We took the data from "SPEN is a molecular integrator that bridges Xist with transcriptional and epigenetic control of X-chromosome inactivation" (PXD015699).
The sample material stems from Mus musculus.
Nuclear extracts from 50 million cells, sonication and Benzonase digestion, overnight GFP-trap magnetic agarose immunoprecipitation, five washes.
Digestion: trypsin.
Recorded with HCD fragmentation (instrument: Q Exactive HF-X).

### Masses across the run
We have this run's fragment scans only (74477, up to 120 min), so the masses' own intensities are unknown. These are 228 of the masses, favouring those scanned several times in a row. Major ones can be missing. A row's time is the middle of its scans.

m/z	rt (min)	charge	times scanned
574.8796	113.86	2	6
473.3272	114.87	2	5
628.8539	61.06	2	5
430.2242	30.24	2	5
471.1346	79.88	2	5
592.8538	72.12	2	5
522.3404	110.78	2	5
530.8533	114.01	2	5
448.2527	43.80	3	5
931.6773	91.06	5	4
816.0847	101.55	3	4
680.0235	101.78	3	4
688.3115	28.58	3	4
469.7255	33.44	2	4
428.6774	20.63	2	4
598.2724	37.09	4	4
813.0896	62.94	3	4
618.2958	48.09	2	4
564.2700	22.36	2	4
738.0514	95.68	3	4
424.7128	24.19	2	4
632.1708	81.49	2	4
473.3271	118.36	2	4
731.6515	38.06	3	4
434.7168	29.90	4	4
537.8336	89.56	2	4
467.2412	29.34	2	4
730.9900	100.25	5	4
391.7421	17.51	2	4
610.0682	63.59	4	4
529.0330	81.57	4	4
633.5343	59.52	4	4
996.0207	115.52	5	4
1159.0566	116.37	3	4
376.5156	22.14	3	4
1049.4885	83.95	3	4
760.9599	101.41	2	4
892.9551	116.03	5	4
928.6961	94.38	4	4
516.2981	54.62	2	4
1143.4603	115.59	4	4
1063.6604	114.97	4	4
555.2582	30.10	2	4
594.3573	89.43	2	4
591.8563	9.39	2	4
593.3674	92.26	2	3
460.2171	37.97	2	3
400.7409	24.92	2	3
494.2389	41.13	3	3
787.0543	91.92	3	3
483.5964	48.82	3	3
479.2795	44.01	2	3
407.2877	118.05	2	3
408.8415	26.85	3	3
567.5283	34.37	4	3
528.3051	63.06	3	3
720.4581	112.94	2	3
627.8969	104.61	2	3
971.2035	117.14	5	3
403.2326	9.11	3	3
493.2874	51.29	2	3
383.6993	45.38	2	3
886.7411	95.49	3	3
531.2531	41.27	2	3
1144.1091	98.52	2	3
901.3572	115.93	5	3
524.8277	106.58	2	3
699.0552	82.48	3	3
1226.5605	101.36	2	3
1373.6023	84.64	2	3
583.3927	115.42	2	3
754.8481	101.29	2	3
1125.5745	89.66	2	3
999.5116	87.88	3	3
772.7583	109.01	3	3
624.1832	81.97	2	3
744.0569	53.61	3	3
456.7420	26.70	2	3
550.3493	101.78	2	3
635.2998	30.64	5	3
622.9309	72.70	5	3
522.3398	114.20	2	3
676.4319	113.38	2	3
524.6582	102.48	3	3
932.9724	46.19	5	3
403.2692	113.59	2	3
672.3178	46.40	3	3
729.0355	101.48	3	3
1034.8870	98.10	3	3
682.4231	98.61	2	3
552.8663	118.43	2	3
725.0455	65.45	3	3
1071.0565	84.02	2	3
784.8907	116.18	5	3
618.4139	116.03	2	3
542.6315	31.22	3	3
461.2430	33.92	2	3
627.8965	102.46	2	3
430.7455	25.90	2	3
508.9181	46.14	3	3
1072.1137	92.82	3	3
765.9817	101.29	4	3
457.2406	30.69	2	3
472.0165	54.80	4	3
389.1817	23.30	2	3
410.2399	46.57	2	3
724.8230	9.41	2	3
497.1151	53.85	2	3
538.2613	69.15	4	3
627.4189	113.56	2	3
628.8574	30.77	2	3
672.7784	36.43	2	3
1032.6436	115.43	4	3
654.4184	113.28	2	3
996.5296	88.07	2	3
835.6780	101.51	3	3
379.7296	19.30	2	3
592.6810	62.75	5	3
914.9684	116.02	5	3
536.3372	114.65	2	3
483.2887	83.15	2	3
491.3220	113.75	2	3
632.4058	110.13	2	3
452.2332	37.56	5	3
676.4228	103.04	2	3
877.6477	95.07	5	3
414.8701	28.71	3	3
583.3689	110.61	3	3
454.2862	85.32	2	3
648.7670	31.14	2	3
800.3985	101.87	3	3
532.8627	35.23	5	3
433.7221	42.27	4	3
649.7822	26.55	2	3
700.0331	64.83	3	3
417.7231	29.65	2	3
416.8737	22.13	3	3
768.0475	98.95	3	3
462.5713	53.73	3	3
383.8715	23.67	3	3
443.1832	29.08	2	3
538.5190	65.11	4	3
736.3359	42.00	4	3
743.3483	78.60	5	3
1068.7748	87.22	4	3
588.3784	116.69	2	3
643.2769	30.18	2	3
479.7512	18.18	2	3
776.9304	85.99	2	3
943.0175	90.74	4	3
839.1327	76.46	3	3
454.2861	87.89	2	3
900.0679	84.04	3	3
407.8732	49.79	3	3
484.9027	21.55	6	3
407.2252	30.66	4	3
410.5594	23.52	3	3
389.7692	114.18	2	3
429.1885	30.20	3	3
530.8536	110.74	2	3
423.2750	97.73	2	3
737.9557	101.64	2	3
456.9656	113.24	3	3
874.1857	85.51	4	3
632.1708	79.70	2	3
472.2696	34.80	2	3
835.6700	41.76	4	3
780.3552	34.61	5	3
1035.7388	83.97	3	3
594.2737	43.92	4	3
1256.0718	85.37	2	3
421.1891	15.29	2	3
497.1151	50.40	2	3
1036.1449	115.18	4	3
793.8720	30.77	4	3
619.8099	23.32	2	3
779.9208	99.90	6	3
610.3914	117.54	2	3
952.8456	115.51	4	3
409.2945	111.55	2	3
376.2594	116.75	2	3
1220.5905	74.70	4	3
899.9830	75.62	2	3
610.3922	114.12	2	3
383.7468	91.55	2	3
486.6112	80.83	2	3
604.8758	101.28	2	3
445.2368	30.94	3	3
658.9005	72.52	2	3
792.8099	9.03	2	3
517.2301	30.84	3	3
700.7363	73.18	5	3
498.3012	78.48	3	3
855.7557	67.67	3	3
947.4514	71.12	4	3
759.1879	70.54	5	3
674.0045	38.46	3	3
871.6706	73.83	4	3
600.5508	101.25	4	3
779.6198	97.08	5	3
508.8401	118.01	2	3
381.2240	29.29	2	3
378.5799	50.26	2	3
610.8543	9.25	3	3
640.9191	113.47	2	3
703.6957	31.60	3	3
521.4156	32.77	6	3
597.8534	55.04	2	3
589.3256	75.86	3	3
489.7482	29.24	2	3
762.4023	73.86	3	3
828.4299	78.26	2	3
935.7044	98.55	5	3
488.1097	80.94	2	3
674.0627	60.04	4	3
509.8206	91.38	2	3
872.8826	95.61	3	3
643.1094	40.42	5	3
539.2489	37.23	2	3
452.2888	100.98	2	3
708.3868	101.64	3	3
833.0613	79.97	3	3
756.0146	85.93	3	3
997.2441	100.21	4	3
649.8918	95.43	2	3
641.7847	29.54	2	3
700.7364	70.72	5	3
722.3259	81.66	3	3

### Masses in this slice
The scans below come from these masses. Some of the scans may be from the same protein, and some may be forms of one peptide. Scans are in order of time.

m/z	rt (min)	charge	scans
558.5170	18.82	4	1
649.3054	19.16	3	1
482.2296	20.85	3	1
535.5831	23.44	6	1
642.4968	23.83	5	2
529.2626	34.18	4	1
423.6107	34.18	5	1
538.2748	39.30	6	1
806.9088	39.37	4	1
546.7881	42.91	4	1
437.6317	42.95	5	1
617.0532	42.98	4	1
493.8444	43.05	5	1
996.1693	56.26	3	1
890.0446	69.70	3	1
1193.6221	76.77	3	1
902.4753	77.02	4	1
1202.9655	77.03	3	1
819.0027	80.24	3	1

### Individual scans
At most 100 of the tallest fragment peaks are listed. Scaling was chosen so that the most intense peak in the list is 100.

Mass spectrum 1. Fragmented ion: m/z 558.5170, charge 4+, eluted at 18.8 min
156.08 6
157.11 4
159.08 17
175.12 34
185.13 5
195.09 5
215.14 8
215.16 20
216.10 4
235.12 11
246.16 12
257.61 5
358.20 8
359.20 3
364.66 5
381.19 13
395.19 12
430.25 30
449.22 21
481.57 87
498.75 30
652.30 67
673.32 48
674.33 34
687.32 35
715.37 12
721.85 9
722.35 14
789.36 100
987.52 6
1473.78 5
Sequence: DAPRPDHPPHDGHSPASRER
How sure: fairly confident
Source protein: pre-mRNA 3' end processing protein WDR33 (Wdr33, Q8K4P0)
Fragment matches:
y1: 175.12
y6 2+: 358.20
y9 2+: 498.75
y12 2+: 673.32
y12 3+: 449.22
y13 2+: 721.85
y13 3+: 481.57
b6: 652.30
b7: 789.36
b7 2+: 395.19
y1-H2O: 157.11
a2: 159.08
int GH: 195.09
int HP: 235.12
y13 2+ iso1: 722.35

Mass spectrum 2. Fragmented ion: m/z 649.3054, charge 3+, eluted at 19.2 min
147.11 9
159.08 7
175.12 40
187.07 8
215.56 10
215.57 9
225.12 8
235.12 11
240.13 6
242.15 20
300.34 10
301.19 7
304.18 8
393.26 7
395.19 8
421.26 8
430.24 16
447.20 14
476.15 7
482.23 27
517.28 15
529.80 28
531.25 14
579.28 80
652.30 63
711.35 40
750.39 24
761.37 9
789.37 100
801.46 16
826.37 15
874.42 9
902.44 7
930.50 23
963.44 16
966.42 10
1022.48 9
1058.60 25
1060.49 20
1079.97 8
Compared with scan 1, this peptide measures about 285.14 Da lighter. Shared peaks include scan 1's b6, b7, b7 2+ and y1. Shifted by that mass, divided by the ion's charge: that scan's y13 2+ to 579.28 (y11 2+ here).
Sequence: DAPRPDHPPHDGHSPASR
How sure: confident
Source protein: pre-mRNA 3' end processing protein WDR33 (Wdr33, Q8K4P0)
Fragment matches:
y1: 175.12
y4: 430.24
y5: 517.28
y7: 711.35
y8: 826.37
y9: 963.44
y9 2+: 482.23
y10: 1060.49
y11 2+: 579.28
b2: 187.07
b6: 652.30
b7: 789.37
b7 2+: 395.19
a2: 159.08
a7: 761.37
int HP: 235.12
int PDHP: 447.20

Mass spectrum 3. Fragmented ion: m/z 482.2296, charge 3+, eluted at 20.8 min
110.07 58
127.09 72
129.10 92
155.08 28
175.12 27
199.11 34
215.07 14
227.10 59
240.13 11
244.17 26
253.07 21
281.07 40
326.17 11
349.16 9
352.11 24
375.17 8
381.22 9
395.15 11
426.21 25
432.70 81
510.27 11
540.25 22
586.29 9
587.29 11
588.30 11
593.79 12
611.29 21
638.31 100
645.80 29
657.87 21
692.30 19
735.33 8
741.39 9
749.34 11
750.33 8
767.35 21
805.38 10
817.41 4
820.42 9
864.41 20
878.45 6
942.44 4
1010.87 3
Sequence: GPPNHHLGPM[+15.9949]SER
How sure: confident
Source protein: pre-mRNA 3' end processing protein WDR33 (Wdr33, Q8K4P0)
Fragment matches:
y1: 175.12
y6: 692.30
y7: 805.38
y8: 942.44
y9 2+: 540.25
y11 2+: 645.80
b2: 155.08
y7-CH4SO: 741.39
y8-CH4SO: 878.45
a2: 127.09
int PNH: 349.16
H immonium: 110.07

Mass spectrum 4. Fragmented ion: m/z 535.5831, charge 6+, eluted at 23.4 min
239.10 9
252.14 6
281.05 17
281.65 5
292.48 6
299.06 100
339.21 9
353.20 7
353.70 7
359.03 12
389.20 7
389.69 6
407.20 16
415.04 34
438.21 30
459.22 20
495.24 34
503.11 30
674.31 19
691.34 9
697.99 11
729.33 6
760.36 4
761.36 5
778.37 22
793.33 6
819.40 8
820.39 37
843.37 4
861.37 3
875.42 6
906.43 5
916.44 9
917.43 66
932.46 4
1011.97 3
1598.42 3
Sequence: KRPWHDGSGTSEHREMEAQGGPSEDRGSK
How sure: fairly confident
Source protein: pre-mRNA 3' end processing protein WDR33 (Wdr33, Q8K4P0)
Fragment matches:
y5 2+: 281.65
y6: 691.34
y7: 778.37
y7 2+: 389.69
y8: 875.42
y8 2+: 438.21
y8 3+: 292.48
y9: 932.46
y10 2+: 495.24
b5 2+: 353.20
b17 3+: 674.31
b18 3+: 697.99
y7-H2O: 760.36
b13-H2O 2+: 729.33

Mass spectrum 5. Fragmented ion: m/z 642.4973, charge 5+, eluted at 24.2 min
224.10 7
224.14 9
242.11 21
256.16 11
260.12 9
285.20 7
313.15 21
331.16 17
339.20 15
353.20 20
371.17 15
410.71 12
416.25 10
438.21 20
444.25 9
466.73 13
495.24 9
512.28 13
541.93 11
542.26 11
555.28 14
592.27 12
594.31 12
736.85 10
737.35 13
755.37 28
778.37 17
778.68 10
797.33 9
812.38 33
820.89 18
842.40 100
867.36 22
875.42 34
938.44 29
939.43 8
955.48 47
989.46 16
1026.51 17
Same neutral mass as scan 4, in a different charge state. The peaks in common include scan 4's b5 2+, y7, y8, y8 2+ and y10 2+.
Sequence: KRPWHDGSGTSEHREMEAQGGPSEDRGSK
How sure: fairly confident
Source protein: pre-mRNA 3' end processing protein WDR33 (Wdr33, Q8K4P0)
Fragment matches:
y4 2+: 224.14
y7: 778.37
y7 3+: 260.12
y8: 875.42
y8 2+: 438.21
y9 2+: 466.73
y10: 989.46
y10 2+: 495.24
b2: 285.20
b5 2+: 353.20
b6 2+: 410.71
b21 3+: 778.68
int GPS-H2O: 224.10
int GPS: 242.11

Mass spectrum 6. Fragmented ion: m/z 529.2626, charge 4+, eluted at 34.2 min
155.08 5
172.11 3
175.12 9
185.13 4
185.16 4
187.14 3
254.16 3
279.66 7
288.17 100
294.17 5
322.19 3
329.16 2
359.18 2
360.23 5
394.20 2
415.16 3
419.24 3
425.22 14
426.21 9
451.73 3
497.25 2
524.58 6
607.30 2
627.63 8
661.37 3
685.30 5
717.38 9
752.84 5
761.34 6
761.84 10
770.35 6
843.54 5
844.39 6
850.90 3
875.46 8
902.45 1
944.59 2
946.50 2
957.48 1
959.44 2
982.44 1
Sequence: RPGDDRFPRDPDDPRFR
How sure: fairly confident
Source protein: pre-mRNA 3' end processing protein WDR33 (Wdr33, Q8K4P0)
Fragment matches:
y1: 175.12
y2: 322.19
y4 2+: 288.17
y7: 902.45
y7 2+: 451.73
b2: 254.16
b4: 426.21
b13 2+: 770.35
y4-NH3 2+: 279.66
y6-H2O 2+: 394.20
b13-H2O 2+: 761.34
b13-NH3 2+: 761.84
int PG: 155.08

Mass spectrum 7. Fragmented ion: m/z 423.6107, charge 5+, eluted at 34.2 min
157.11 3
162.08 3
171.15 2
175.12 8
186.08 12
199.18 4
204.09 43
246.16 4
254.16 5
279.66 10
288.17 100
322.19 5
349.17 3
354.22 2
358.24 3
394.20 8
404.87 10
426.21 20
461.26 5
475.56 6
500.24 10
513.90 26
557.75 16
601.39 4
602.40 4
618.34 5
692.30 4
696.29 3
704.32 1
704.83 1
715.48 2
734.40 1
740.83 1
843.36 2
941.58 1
The same neutral mass as scan 6, at another charge and at about the same time. Shared peaks include scan 6's b2, b4, y1, y2 and y4 2+.
Sequence: RPGDDRFPRDPDDPRFR
How sure: confident
Source protein: pre-mRNA 3' end processing protein WDR33 (Wdr33, Q8K4P0)
Fragment matches:
y1: 175.12
y2: 322.19
y4 2+: 288.17
b2: 254.16
b4: 426.21
b6 2+: 349.17
b10 3+: 404.87
b12 3+: 475.56
b13 3+: 513.90
y1-H2O: 157.11
y3-NH3: 461.26
y4-NH3 2+: 279.66
y6-H2O 2+: 394.20
y8-H2O 2+: 500.24
b12-NH3 2+: 704.32
int PRDPDD: 696.29
b12-NH3 2+ iso1: 704.83

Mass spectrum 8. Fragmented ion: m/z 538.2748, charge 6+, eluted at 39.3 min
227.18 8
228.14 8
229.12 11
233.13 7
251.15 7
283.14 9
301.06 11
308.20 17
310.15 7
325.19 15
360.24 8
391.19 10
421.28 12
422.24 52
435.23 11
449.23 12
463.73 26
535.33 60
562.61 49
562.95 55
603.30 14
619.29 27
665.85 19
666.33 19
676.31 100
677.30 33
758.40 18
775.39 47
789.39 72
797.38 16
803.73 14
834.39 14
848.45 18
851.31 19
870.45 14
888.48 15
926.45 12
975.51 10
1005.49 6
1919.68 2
Sequence: IPPLNPGQGPGPNKGDTRGPPNHHLGPMSER
How sure: fairly confident
Source protein: pre-mRNA 3' end processing protein WDR33 (Wdr33, Q8K4P0)
Fragment matches:
y3: 391.19
y5: 619.29
y5 2+: 310.15
y6: 676.31
y7: 789.39
y8: 926.45
y8 2+: 463.73
y15 3+: 562.61
y29 3+: 1005.49
b3: 308.20
b4: 421.28
b5: 535.33
int LN: 228.14
int HL: 251.15
int PGQ: 283.14
int PLN: 325.19
int PPLN: 422.24
y15 3+ iso1: 562.95

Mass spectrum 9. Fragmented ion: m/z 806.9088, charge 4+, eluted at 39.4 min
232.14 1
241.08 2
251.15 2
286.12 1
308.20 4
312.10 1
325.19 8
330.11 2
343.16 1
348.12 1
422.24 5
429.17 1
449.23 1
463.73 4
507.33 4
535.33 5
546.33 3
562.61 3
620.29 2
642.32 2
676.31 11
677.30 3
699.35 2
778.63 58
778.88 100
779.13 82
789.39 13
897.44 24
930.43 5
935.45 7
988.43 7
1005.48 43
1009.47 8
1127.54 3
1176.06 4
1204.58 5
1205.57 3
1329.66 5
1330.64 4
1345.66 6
Same neutral mass as scan 8, in a different charge state and at about the same time. Recurring here: scan 8's b3, b5, y6, y7, y8 2+, y15 3+ and y29 3+.
Sequence: IPPLNPGQGPGPNKGDTRGPPNHHLGPMSER
How sure: fairly confident
Source protein: pre-mRNA 3' end processing protein WDR33 (Wdr33, Q8K4P0)
Fragment matches:
y6: 676.31
y7: 789.39
y8 2+: 463.73
y15 3+: 562.61
y21 2+: 1127.54
y22 2+: 1176.06
y23 2+: 1204.58
y26 2+: 1345.66
y26 3+: 897.44
y27 3+: 935.45
y29 3+: 1005.48
y30 4+: 778.63
b3: 308.20
b5: 535.33
a5: 507.33
int GPM: 286.12
int PLN: 325.19
int PPLN: 422.24
y30 4+ iso1: 778.88
y30 4+ iso2: 779.13

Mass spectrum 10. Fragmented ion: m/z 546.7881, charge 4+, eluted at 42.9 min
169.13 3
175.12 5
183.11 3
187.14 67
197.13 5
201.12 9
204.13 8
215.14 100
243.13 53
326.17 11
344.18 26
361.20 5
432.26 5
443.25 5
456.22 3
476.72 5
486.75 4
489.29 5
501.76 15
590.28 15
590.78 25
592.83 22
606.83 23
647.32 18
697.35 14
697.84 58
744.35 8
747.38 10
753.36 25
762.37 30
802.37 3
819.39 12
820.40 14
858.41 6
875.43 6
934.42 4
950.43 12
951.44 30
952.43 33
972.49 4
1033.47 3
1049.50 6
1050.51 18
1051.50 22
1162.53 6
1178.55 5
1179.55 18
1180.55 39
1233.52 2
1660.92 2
Sequence: LREFEGRGGPLPQEEKWR
How sure: fairly confident
Source protein: pre-mRNA 3' end processing protein WDR33 (Wdr33, Q8K4P0)
Fragment matches:
y1: 175.12
y2: 361.20
y3: 489.29
y5: 747.38
y6: 875.43
y7: 972.49
y7 2+: 486.75
b9 2+: 501.76
b11 2+: 606.83
y6-NH3: 858.41

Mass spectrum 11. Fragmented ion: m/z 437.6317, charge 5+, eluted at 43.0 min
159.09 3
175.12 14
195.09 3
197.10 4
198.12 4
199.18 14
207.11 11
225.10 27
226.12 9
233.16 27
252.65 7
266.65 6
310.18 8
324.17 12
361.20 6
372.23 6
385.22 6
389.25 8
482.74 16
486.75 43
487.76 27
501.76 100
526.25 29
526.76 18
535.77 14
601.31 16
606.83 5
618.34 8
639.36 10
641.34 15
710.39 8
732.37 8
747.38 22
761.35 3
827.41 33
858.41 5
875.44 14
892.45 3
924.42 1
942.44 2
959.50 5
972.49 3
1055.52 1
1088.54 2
The same neutral mass as scan 10, in a different charge state and at about the same time. Recurring here: that scan's b9 2+, b11 2+, y1, y2, y5, y6, y7 and y7 2+.
Sequence: LREFEGRGGPLPQEEKWR
How sure: fairly confident
Source protein: pre-mRNA 3' end processing protein WDR33 (Wdr33, Q8K4P0)
Fragment matches:
y1: 175.12
y2: 361.20
y4: 618.34
y5: 747.38
y6: 875.44
y7: 972.49
y7 2+: 486.75
b6: 732.37
b9 2+: 501.76
b11 2+: 606.83
y4-NH3: 601.31
y6-NH3: 858.41
int PQ-CO: 198.12
int PQ: 226.12
W immonium: 159.09

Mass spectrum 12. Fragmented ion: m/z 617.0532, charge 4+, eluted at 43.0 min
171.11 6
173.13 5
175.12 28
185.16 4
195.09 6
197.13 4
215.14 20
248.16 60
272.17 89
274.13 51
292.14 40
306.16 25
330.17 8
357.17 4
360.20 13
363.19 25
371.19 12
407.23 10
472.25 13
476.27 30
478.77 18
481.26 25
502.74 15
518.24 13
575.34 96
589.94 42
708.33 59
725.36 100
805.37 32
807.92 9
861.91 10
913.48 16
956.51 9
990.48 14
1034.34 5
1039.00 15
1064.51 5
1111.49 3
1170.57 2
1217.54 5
Sequence: GPHPPSGLLGHGPQEMRGPQEMR
How sure: fairly confident
Source protein: pre-mRNA 3' end processing protein WDR33 (Wdr33, Q8K4P0)
Fragment matches:
y1: 175.12
y2: 306.16
y8 2+: 502.74
y12 2+: 708.33
y13 3+: 518.24
y14 2+: 805.37
y15 2+: 861.91
y18 2+: 990.48
y19 2+: 1039.00
y20 3+: 725.36
b3: 292.14
b10: 913.48
b3-H2O: 274.13
b8-H2O 2+: 363.19
int GL: 171.11
int GH: 195.09

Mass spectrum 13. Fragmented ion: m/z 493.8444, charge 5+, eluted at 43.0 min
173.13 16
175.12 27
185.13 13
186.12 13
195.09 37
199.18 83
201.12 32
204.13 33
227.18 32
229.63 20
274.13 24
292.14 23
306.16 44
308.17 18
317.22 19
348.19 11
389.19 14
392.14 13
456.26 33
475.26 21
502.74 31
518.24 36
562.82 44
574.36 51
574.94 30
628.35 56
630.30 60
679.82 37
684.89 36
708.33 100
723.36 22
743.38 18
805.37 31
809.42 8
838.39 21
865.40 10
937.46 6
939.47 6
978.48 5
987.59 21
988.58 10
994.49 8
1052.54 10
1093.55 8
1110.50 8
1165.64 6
The same neutral mass as scan 12, at another charge and at about the same time. The peaks in common include that scan's b3, y1, y2, y8 2+, y12 2+, y13 3+ and y14 2+.
Sequence: GPHPPSGLLGHGPQEMRGPQEMR
How sure: confident
Source protein: pre-mRNA 3' end processing protein WDR33 (Wdr33, Q8K4P0)
Fragment matches:
y1: 175.12
y2: 306.16
y8 2+: 502.74
y11 2+: 679.82
y12 2+: 708.33
y13 3+: 518.24
y14 2+: 805.37
y15 3+: 574.94
b3: 292.14
b4: 389.19
b7: 630.30
b8: 743.38
b3-H2O: 274.13
int LGH: 308.17
Apparently also in the isolation window: FDEVFSNK/2 at m/z 493.23, with y3 348.19, b3 392.14, y6 723.36, y7 838.39

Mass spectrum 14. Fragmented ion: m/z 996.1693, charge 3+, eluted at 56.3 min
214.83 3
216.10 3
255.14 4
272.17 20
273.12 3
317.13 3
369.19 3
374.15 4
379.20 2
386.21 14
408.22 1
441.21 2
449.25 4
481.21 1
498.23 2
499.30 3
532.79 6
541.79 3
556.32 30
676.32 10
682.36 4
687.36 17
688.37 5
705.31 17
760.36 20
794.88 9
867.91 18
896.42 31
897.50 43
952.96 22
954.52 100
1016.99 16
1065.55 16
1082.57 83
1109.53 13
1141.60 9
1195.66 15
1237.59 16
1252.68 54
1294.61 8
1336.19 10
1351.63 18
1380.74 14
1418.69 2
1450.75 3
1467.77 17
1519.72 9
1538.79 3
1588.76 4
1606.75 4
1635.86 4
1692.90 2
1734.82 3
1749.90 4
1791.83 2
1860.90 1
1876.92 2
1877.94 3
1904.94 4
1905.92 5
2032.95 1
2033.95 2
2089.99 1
Sequence: GMQGPPHPHGIQGGPASQGIQGPLMGLNPR
How sure: confident
Source protein: pre-mRNA 3' end processing protein WDR33 (Wdr33, Q8K4P0)
Fragment matches:
y2: 272.17
y3: 386.21
y4: 499.30
y5: 556.32
y6: 687.36
y8: 897.50
y8 2+: 449.25
y9: 954.52
y10: 1082.57
y10 2+: 541.79
y11: 1195.66
y12: 1252.68
y13: 1380.74
y14: 1467.77
y16: 1635.86
y17: 1692.90
y18: 1749.90
y23 2+: 1141.60
b3: 317.13
b4: 374.15
b7: 705.31
b11: 1109.53
b12: 1237.59
b13: 1294.61
b14: 1351.63
b14 2+: 676.32
b16: 1519.72
b16 2+: 760.36
b17: 1606.75
b18: 1734.82
b18 2+: 867.91
b19: 1791.83
b19 2+: 896.42
b20 2+: 952.96
b21 2+: 1016.99
b22: 2089.99
y2-NH3: 255.14
y3-NH3: 369.19
y10-NH3: 1065.55
y13-NH3 2+: 682.36
y14-NH3: 1450.75
b17-H2O 2+: 794.88
int SQ: 216.10
int SQG: 273.12
int PASQG: 441.21

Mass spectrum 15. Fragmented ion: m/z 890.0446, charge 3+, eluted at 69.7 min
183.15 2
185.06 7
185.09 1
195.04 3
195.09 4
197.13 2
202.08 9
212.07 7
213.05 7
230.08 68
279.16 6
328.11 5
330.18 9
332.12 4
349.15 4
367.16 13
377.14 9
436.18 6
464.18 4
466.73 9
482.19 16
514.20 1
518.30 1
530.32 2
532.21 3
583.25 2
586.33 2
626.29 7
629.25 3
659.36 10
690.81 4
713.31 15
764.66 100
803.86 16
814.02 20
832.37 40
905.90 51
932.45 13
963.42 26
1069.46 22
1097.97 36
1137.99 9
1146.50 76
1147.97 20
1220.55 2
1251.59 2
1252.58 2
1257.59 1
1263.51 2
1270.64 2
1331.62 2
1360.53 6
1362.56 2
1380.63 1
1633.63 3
Sequence: DNFPGPDDFGPEEGFDASDEAARGR
How sure: confident
Source protein: pre-mRNA 3' end processing protein WDR33 (Wdr33, Q8K4P0)
Fragment matches:
y5: 530.32
y6: 659.36
y6 2+: 330.18
y9: 932.45
y9 2+: 466.73
y12 2+: 626.29
y13 2+: 690.81
y15 2+: 803.86
y16 2+: 832.37
y17 2+: 905.90
y18 2+: 963.42
y20 2+: 1069.46
y21 2+: 1097.97
y22 2+: 1146.50
y22 3+: 764.66
b2: 230.08
b3: 377.14
y22-NH3 2+: 1137.99
b2-H2O: 212.07
b2-NH3: 213.05
a2: 202.08
a3: 349.15
int PDD: 328.11
int PGPD: 367.16
int PGPDD: 482.19
int PDDFG: 532.21

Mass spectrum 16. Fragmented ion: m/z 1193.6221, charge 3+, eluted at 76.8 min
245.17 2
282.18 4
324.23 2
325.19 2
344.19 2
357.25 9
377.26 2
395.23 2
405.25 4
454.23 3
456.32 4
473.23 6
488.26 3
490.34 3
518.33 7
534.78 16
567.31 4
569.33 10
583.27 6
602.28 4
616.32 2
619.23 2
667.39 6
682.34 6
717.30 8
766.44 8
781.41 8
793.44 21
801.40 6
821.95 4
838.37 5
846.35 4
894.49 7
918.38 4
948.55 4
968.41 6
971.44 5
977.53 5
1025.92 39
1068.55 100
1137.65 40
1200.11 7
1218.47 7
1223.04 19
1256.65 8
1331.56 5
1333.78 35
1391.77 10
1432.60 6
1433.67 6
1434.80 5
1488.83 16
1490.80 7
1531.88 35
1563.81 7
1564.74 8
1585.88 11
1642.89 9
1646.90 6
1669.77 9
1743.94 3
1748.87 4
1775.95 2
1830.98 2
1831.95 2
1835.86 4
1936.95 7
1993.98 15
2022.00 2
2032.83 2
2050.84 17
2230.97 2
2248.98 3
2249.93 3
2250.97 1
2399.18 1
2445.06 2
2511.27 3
Sequence: APLLGDGPRAPFNQEGQSTGPPPLIPGLGQQGAQGR
How sure: fairly confident
Source protein: pre-mRNA 3' end processing protein WDR33 (Wdr33, Q8K4P0)
Fragment matches:
y5: 488.26
y6: 616.32
y8: 801.40
y11: 1068.55
y11 2+: 534.78
y14: 1391.77
y15: 1488.83
y16: 1585.88
y16 2+: 793.44
y17: 1642.89
y17 2+: 821.95
y18: 1743.94
y19: 1830.98
b3: 282.18
b6: 567.31
b17: 1748.87
b19: 1936.95
b20: 1993.98
b4-H2O: 377.26
int PLL: 324.23
int PGLG: 325.19
int PPPL: 405.25
int PPPLI: 518.33
Apparently also in the isolation window: SQKEEDEQEDLTKDMEDPTPVPNIEEVVLPK/3 at m/z 1194.58, with b3 344.19, y3 357.25, y4 456.32, b4 473.23, b5 602.28, b6 717.30, b7 846.35, y10 1137.65, b10 1218.47, b11 1331.56, y12 1333.78, b12 1432.60, y14 1531.88, y15 1646.90, y16 1775.95, y18 2022.00, b17 2050.84, b21 2445.06

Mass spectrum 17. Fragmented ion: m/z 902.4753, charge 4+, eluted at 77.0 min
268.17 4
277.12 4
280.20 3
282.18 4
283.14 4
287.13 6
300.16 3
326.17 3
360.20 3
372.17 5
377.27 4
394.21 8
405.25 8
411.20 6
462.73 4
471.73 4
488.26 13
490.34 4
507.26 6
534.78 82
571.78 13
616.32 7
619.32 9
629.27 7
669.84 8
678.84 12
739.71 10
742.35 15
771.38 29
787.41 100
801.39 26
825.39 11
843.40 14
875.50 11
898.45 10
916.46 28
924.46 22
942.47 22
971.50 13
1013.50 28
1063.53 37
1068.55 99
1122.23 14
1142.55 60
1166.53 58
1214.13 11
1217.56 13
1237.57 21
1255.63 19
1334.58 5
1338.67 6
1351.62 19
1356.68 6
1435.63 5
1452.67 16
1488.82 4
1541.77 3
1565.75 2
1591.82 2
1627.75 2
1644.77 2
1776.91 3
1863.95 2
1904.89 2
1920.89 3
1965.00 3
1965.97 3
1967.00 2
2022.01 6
Sequence: APLLGDGPR[+28.0313]APFNQEGQSTGPPPLIPGLGQQGAQGR
How sure: doubtful
Source protein: pre-mRNA 3' end processing protein WDR33 (Wdr33, Q8K4P0), if the peptide is right
Fragment matches:
y3: 360.20
y5: 488.26
y6: 616.32
y8: 801.39
y10: 971.50
y11: 1068.55
y11 2+: 534.78
y15: 1488.82
b3: 282.18
b15: 1591.82
b17: 1776.91
b18: 1863.95
b19: 1965.00
b20: 2022.01
b15-H2O 2+: 787.41
int IPG: 268.17
int PPPL: 405.25

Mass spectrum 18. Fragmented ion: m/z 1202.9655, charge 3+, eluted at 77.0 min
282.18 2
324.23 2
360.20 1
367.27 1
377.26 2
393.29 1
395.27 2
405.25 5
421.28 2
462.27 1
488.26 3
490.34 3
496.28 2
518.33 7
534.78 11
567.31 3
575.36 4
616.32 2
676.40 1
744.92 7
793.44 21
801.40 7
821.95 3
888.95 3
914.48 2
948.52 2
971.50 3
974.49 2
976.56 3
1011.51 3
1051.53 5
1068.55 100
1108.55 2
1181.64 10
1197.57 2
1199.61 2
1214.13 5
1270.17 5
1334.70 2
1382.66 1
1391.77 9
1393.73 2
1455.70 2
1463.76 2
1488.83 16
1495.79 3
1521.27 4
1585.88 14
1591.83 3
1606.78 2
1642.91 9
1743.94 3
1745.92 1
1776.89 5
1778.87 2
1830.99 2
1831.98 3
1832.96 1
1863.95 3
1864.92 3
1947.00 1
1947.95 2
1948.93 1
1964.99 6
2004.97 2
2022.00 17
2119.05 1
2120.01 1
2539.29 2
Relative to scan 16, the neutral mass is about 28.03 Da heavier. Shared peaks include that scan's y14, y15, y16, y16 2+, y17, y17 2+, y18 and y19. Moved by the same mass: scan 16's b17 to 1776.89, b19 to 1964.99, b20 to 2022.00.
Sequence: APLLGDGPR[+28.0313]APFNQEGQSTGPPPLIPGLGQQGAQGR
How sure: leaning
Source protein: pre-mRNA 3' end processing protein WDR33 (Wdr33, Q8K4P0), if the peptide is right
Fragment matches:
y3: 360.20
y5: 488.26
y6: 616.32
y8: 801.40
y9: 914.48
y10: 971.50
y11: 1068.55
y11 2+: 534.78
y12: 1181.64
y14: 1391.77
y15: 1488.83
y15 2+: 744.92
y16: 1585.88
y16 2+: 793.44
y17: 1642.91
y17 2+: 821.95
y18: 1743.94
y19: 1830.99
b3: 282.18
b4: 395.27
b6: 567.31
b10: 976.56
b13: 1334.70
b15: 1591.83
b17: 1776.89
b17 2+: 888.95
b18: 1863.95
b19: 1964.99
b20: 2022.00
b20 2+: 1011.51
b21: 2119.05
b22 2+: 1108.55
b25 2+: 1270.17
y11-NH3: 1051.53
b4-H2O: 377.26
b19-H2O: 1947.00
b19-NH3: 1947.95
b19-NH3 2+: 974.49
b20-NH3: 2004.97
a4: 367.27
int PLL: 324.23
int PPPL: 405.25
int PPLI: 421.28
int PLLGD: 496.28
int PPPLI: 518.33
int PPLIPG: 575.36
y19 iso1: 1831.98

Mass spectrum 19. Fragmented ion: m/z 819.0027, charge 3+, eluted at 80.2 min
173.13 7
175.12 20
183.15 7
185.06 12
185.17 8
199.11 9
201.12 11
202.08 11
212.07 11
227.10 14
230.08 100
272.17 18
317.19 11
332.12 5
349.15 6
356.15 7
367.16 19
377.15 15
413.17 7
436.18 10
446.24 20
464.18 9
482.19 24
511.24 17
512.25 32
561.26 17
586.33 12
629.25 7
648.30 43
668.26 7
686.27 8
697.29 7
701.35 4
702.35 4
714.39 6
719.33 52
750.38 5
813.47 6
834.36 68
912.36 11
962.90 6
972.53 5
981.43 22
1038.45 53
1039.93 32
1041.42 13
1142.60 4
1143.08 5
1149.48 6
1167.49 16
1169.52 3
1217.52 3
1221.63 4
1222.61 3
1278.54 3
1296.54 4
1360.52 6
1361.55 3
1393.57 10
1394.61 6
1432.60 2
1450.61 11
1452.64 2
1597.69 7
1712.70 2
Against scan 15, this peptide measures about 213.13 Da lighter. Shared peaks include scan 15's b2 and b3. Moved by the same mass, divided by the ion's charge: that scan's y5 to 317.19 (y3 here), y6 to 446.24 (y4 here), y9 to 719.33 (y7 here), y20 2+ to 962.90 (y18 2+ here), y22 2+ to 1039.93 (y20 2+ here).
Sequence: DNFPGPDDFGPEEGFDASDEAAR
How sure: confident
Source protein: pre-mRNA 3' end processing protein WDR33 (Wdr33, Q8K4P0)
Fragment matches:
y1: 175.12
y3: 317.19
y4: 446.24
y5: 561.26
y6: 648.30
y7: 719.33
y8: 834.36
y9: 981.43
y10: 1038.45
y11: 1167.49
y12: 1296.54
y14: 1450.61
y15: 1597.69
y16: 1712.70
y18 2+: 962.90
y20 2+: 1039.93
b2: 230.08
b3: 377.15
y11-H2O: 1149.48
y14-H2O: 1432.60
b2-H2O: 212.07
a2: 202.08
a3: 349.15
int PE-CO: 199.11
int PE: 227.10
int PEE: 356.15
int PGPD: 367.16
int GPEE: 413.17
int PGPDD: 482.19
int PGPDDF: 629.25

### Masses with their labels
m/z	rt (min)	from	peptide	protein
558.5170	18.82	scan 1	DAPRPDHPPHDGHSPASRER	Wdr33
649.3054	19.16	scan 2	DAPRPDHPPHDGHSPASR	Wdr33
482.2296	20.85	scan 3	GPPNHHLGPM[+15.9949]SER	Wdr33
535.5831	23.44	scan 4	KRPWHDGSGTSEHREMEAQGGPSEDRGSK	Wdr33
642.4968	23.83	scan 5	KRPWHDGSGTSEHREMEAQGGPSEDRGSK	Wdr33
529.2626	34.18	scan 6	RPGDDRFPRDPDDPRFR	Wdr33
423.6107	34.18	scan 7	RPGDDRFPRDPDDPRFR	Wdr33
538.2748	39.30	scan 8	IPPLNPGQGPGPNKGDTRGPPNHHLGPMSER	Wdr33
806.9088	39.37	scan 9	IPPLNPGQGPGPNKGDTRGPPNHHLGPMSER	Wdr33
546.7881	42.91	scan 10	LREFEGRGGPLPQEEKWR	Wdr33
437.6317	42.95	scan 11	LREFEGRGGPLPQEEKWR	Wdr33
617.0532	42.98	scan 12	GPHPPSGLLGHGPQEMRGPQEMR	Wdr33
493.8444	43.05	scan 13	GPHPPSGLLGHGPQEMRGPQEMR	Wdr33
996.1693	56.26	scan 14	GMQGPPHPHGIQGGPASQGIQGPLMGLNPR	Wdr33
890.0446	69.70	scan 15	DNFPGPDDFGPEEGFDASDEAARGR	Wdr33
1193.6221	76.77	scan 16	APLLGDGPRAPFNQEGQSTGPPPLIPGLGQQGAQGR	Wdr33
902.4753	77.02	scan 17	APLLGDGPR[+28.0313]APFNQEGQSTGPPPLIPGLGQQGAQGR (only a guess)	Wdr33, if the peptide is right
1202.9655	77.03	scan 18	APLLGDGPR[+28.0313]APFNQEGQSTGPPPLIPGLGQQGAQGR (uncertain)	Wdr33, if the peptide is right
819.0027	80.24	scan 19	DNFPGPDDFGPEEGFDASDEAAR	Wdr33

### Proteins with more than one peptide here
- Scans 1, 2, 3, 4, 5, 6, 7, 8, 9, 10, 11, 12, 13, 14, 15, 16 and 19: 12 peptides of pre-mRNA 3' end processing protein WDR33 (Wdr33, Q8K4P0). These scans cover residues 747-776, 806-828, 901-967, 1022-1039, 1074-1090, 1115-1139, 1191-1210 and 1226-1254 of its 1330 residues. Scans 17 and 18 may belong here too.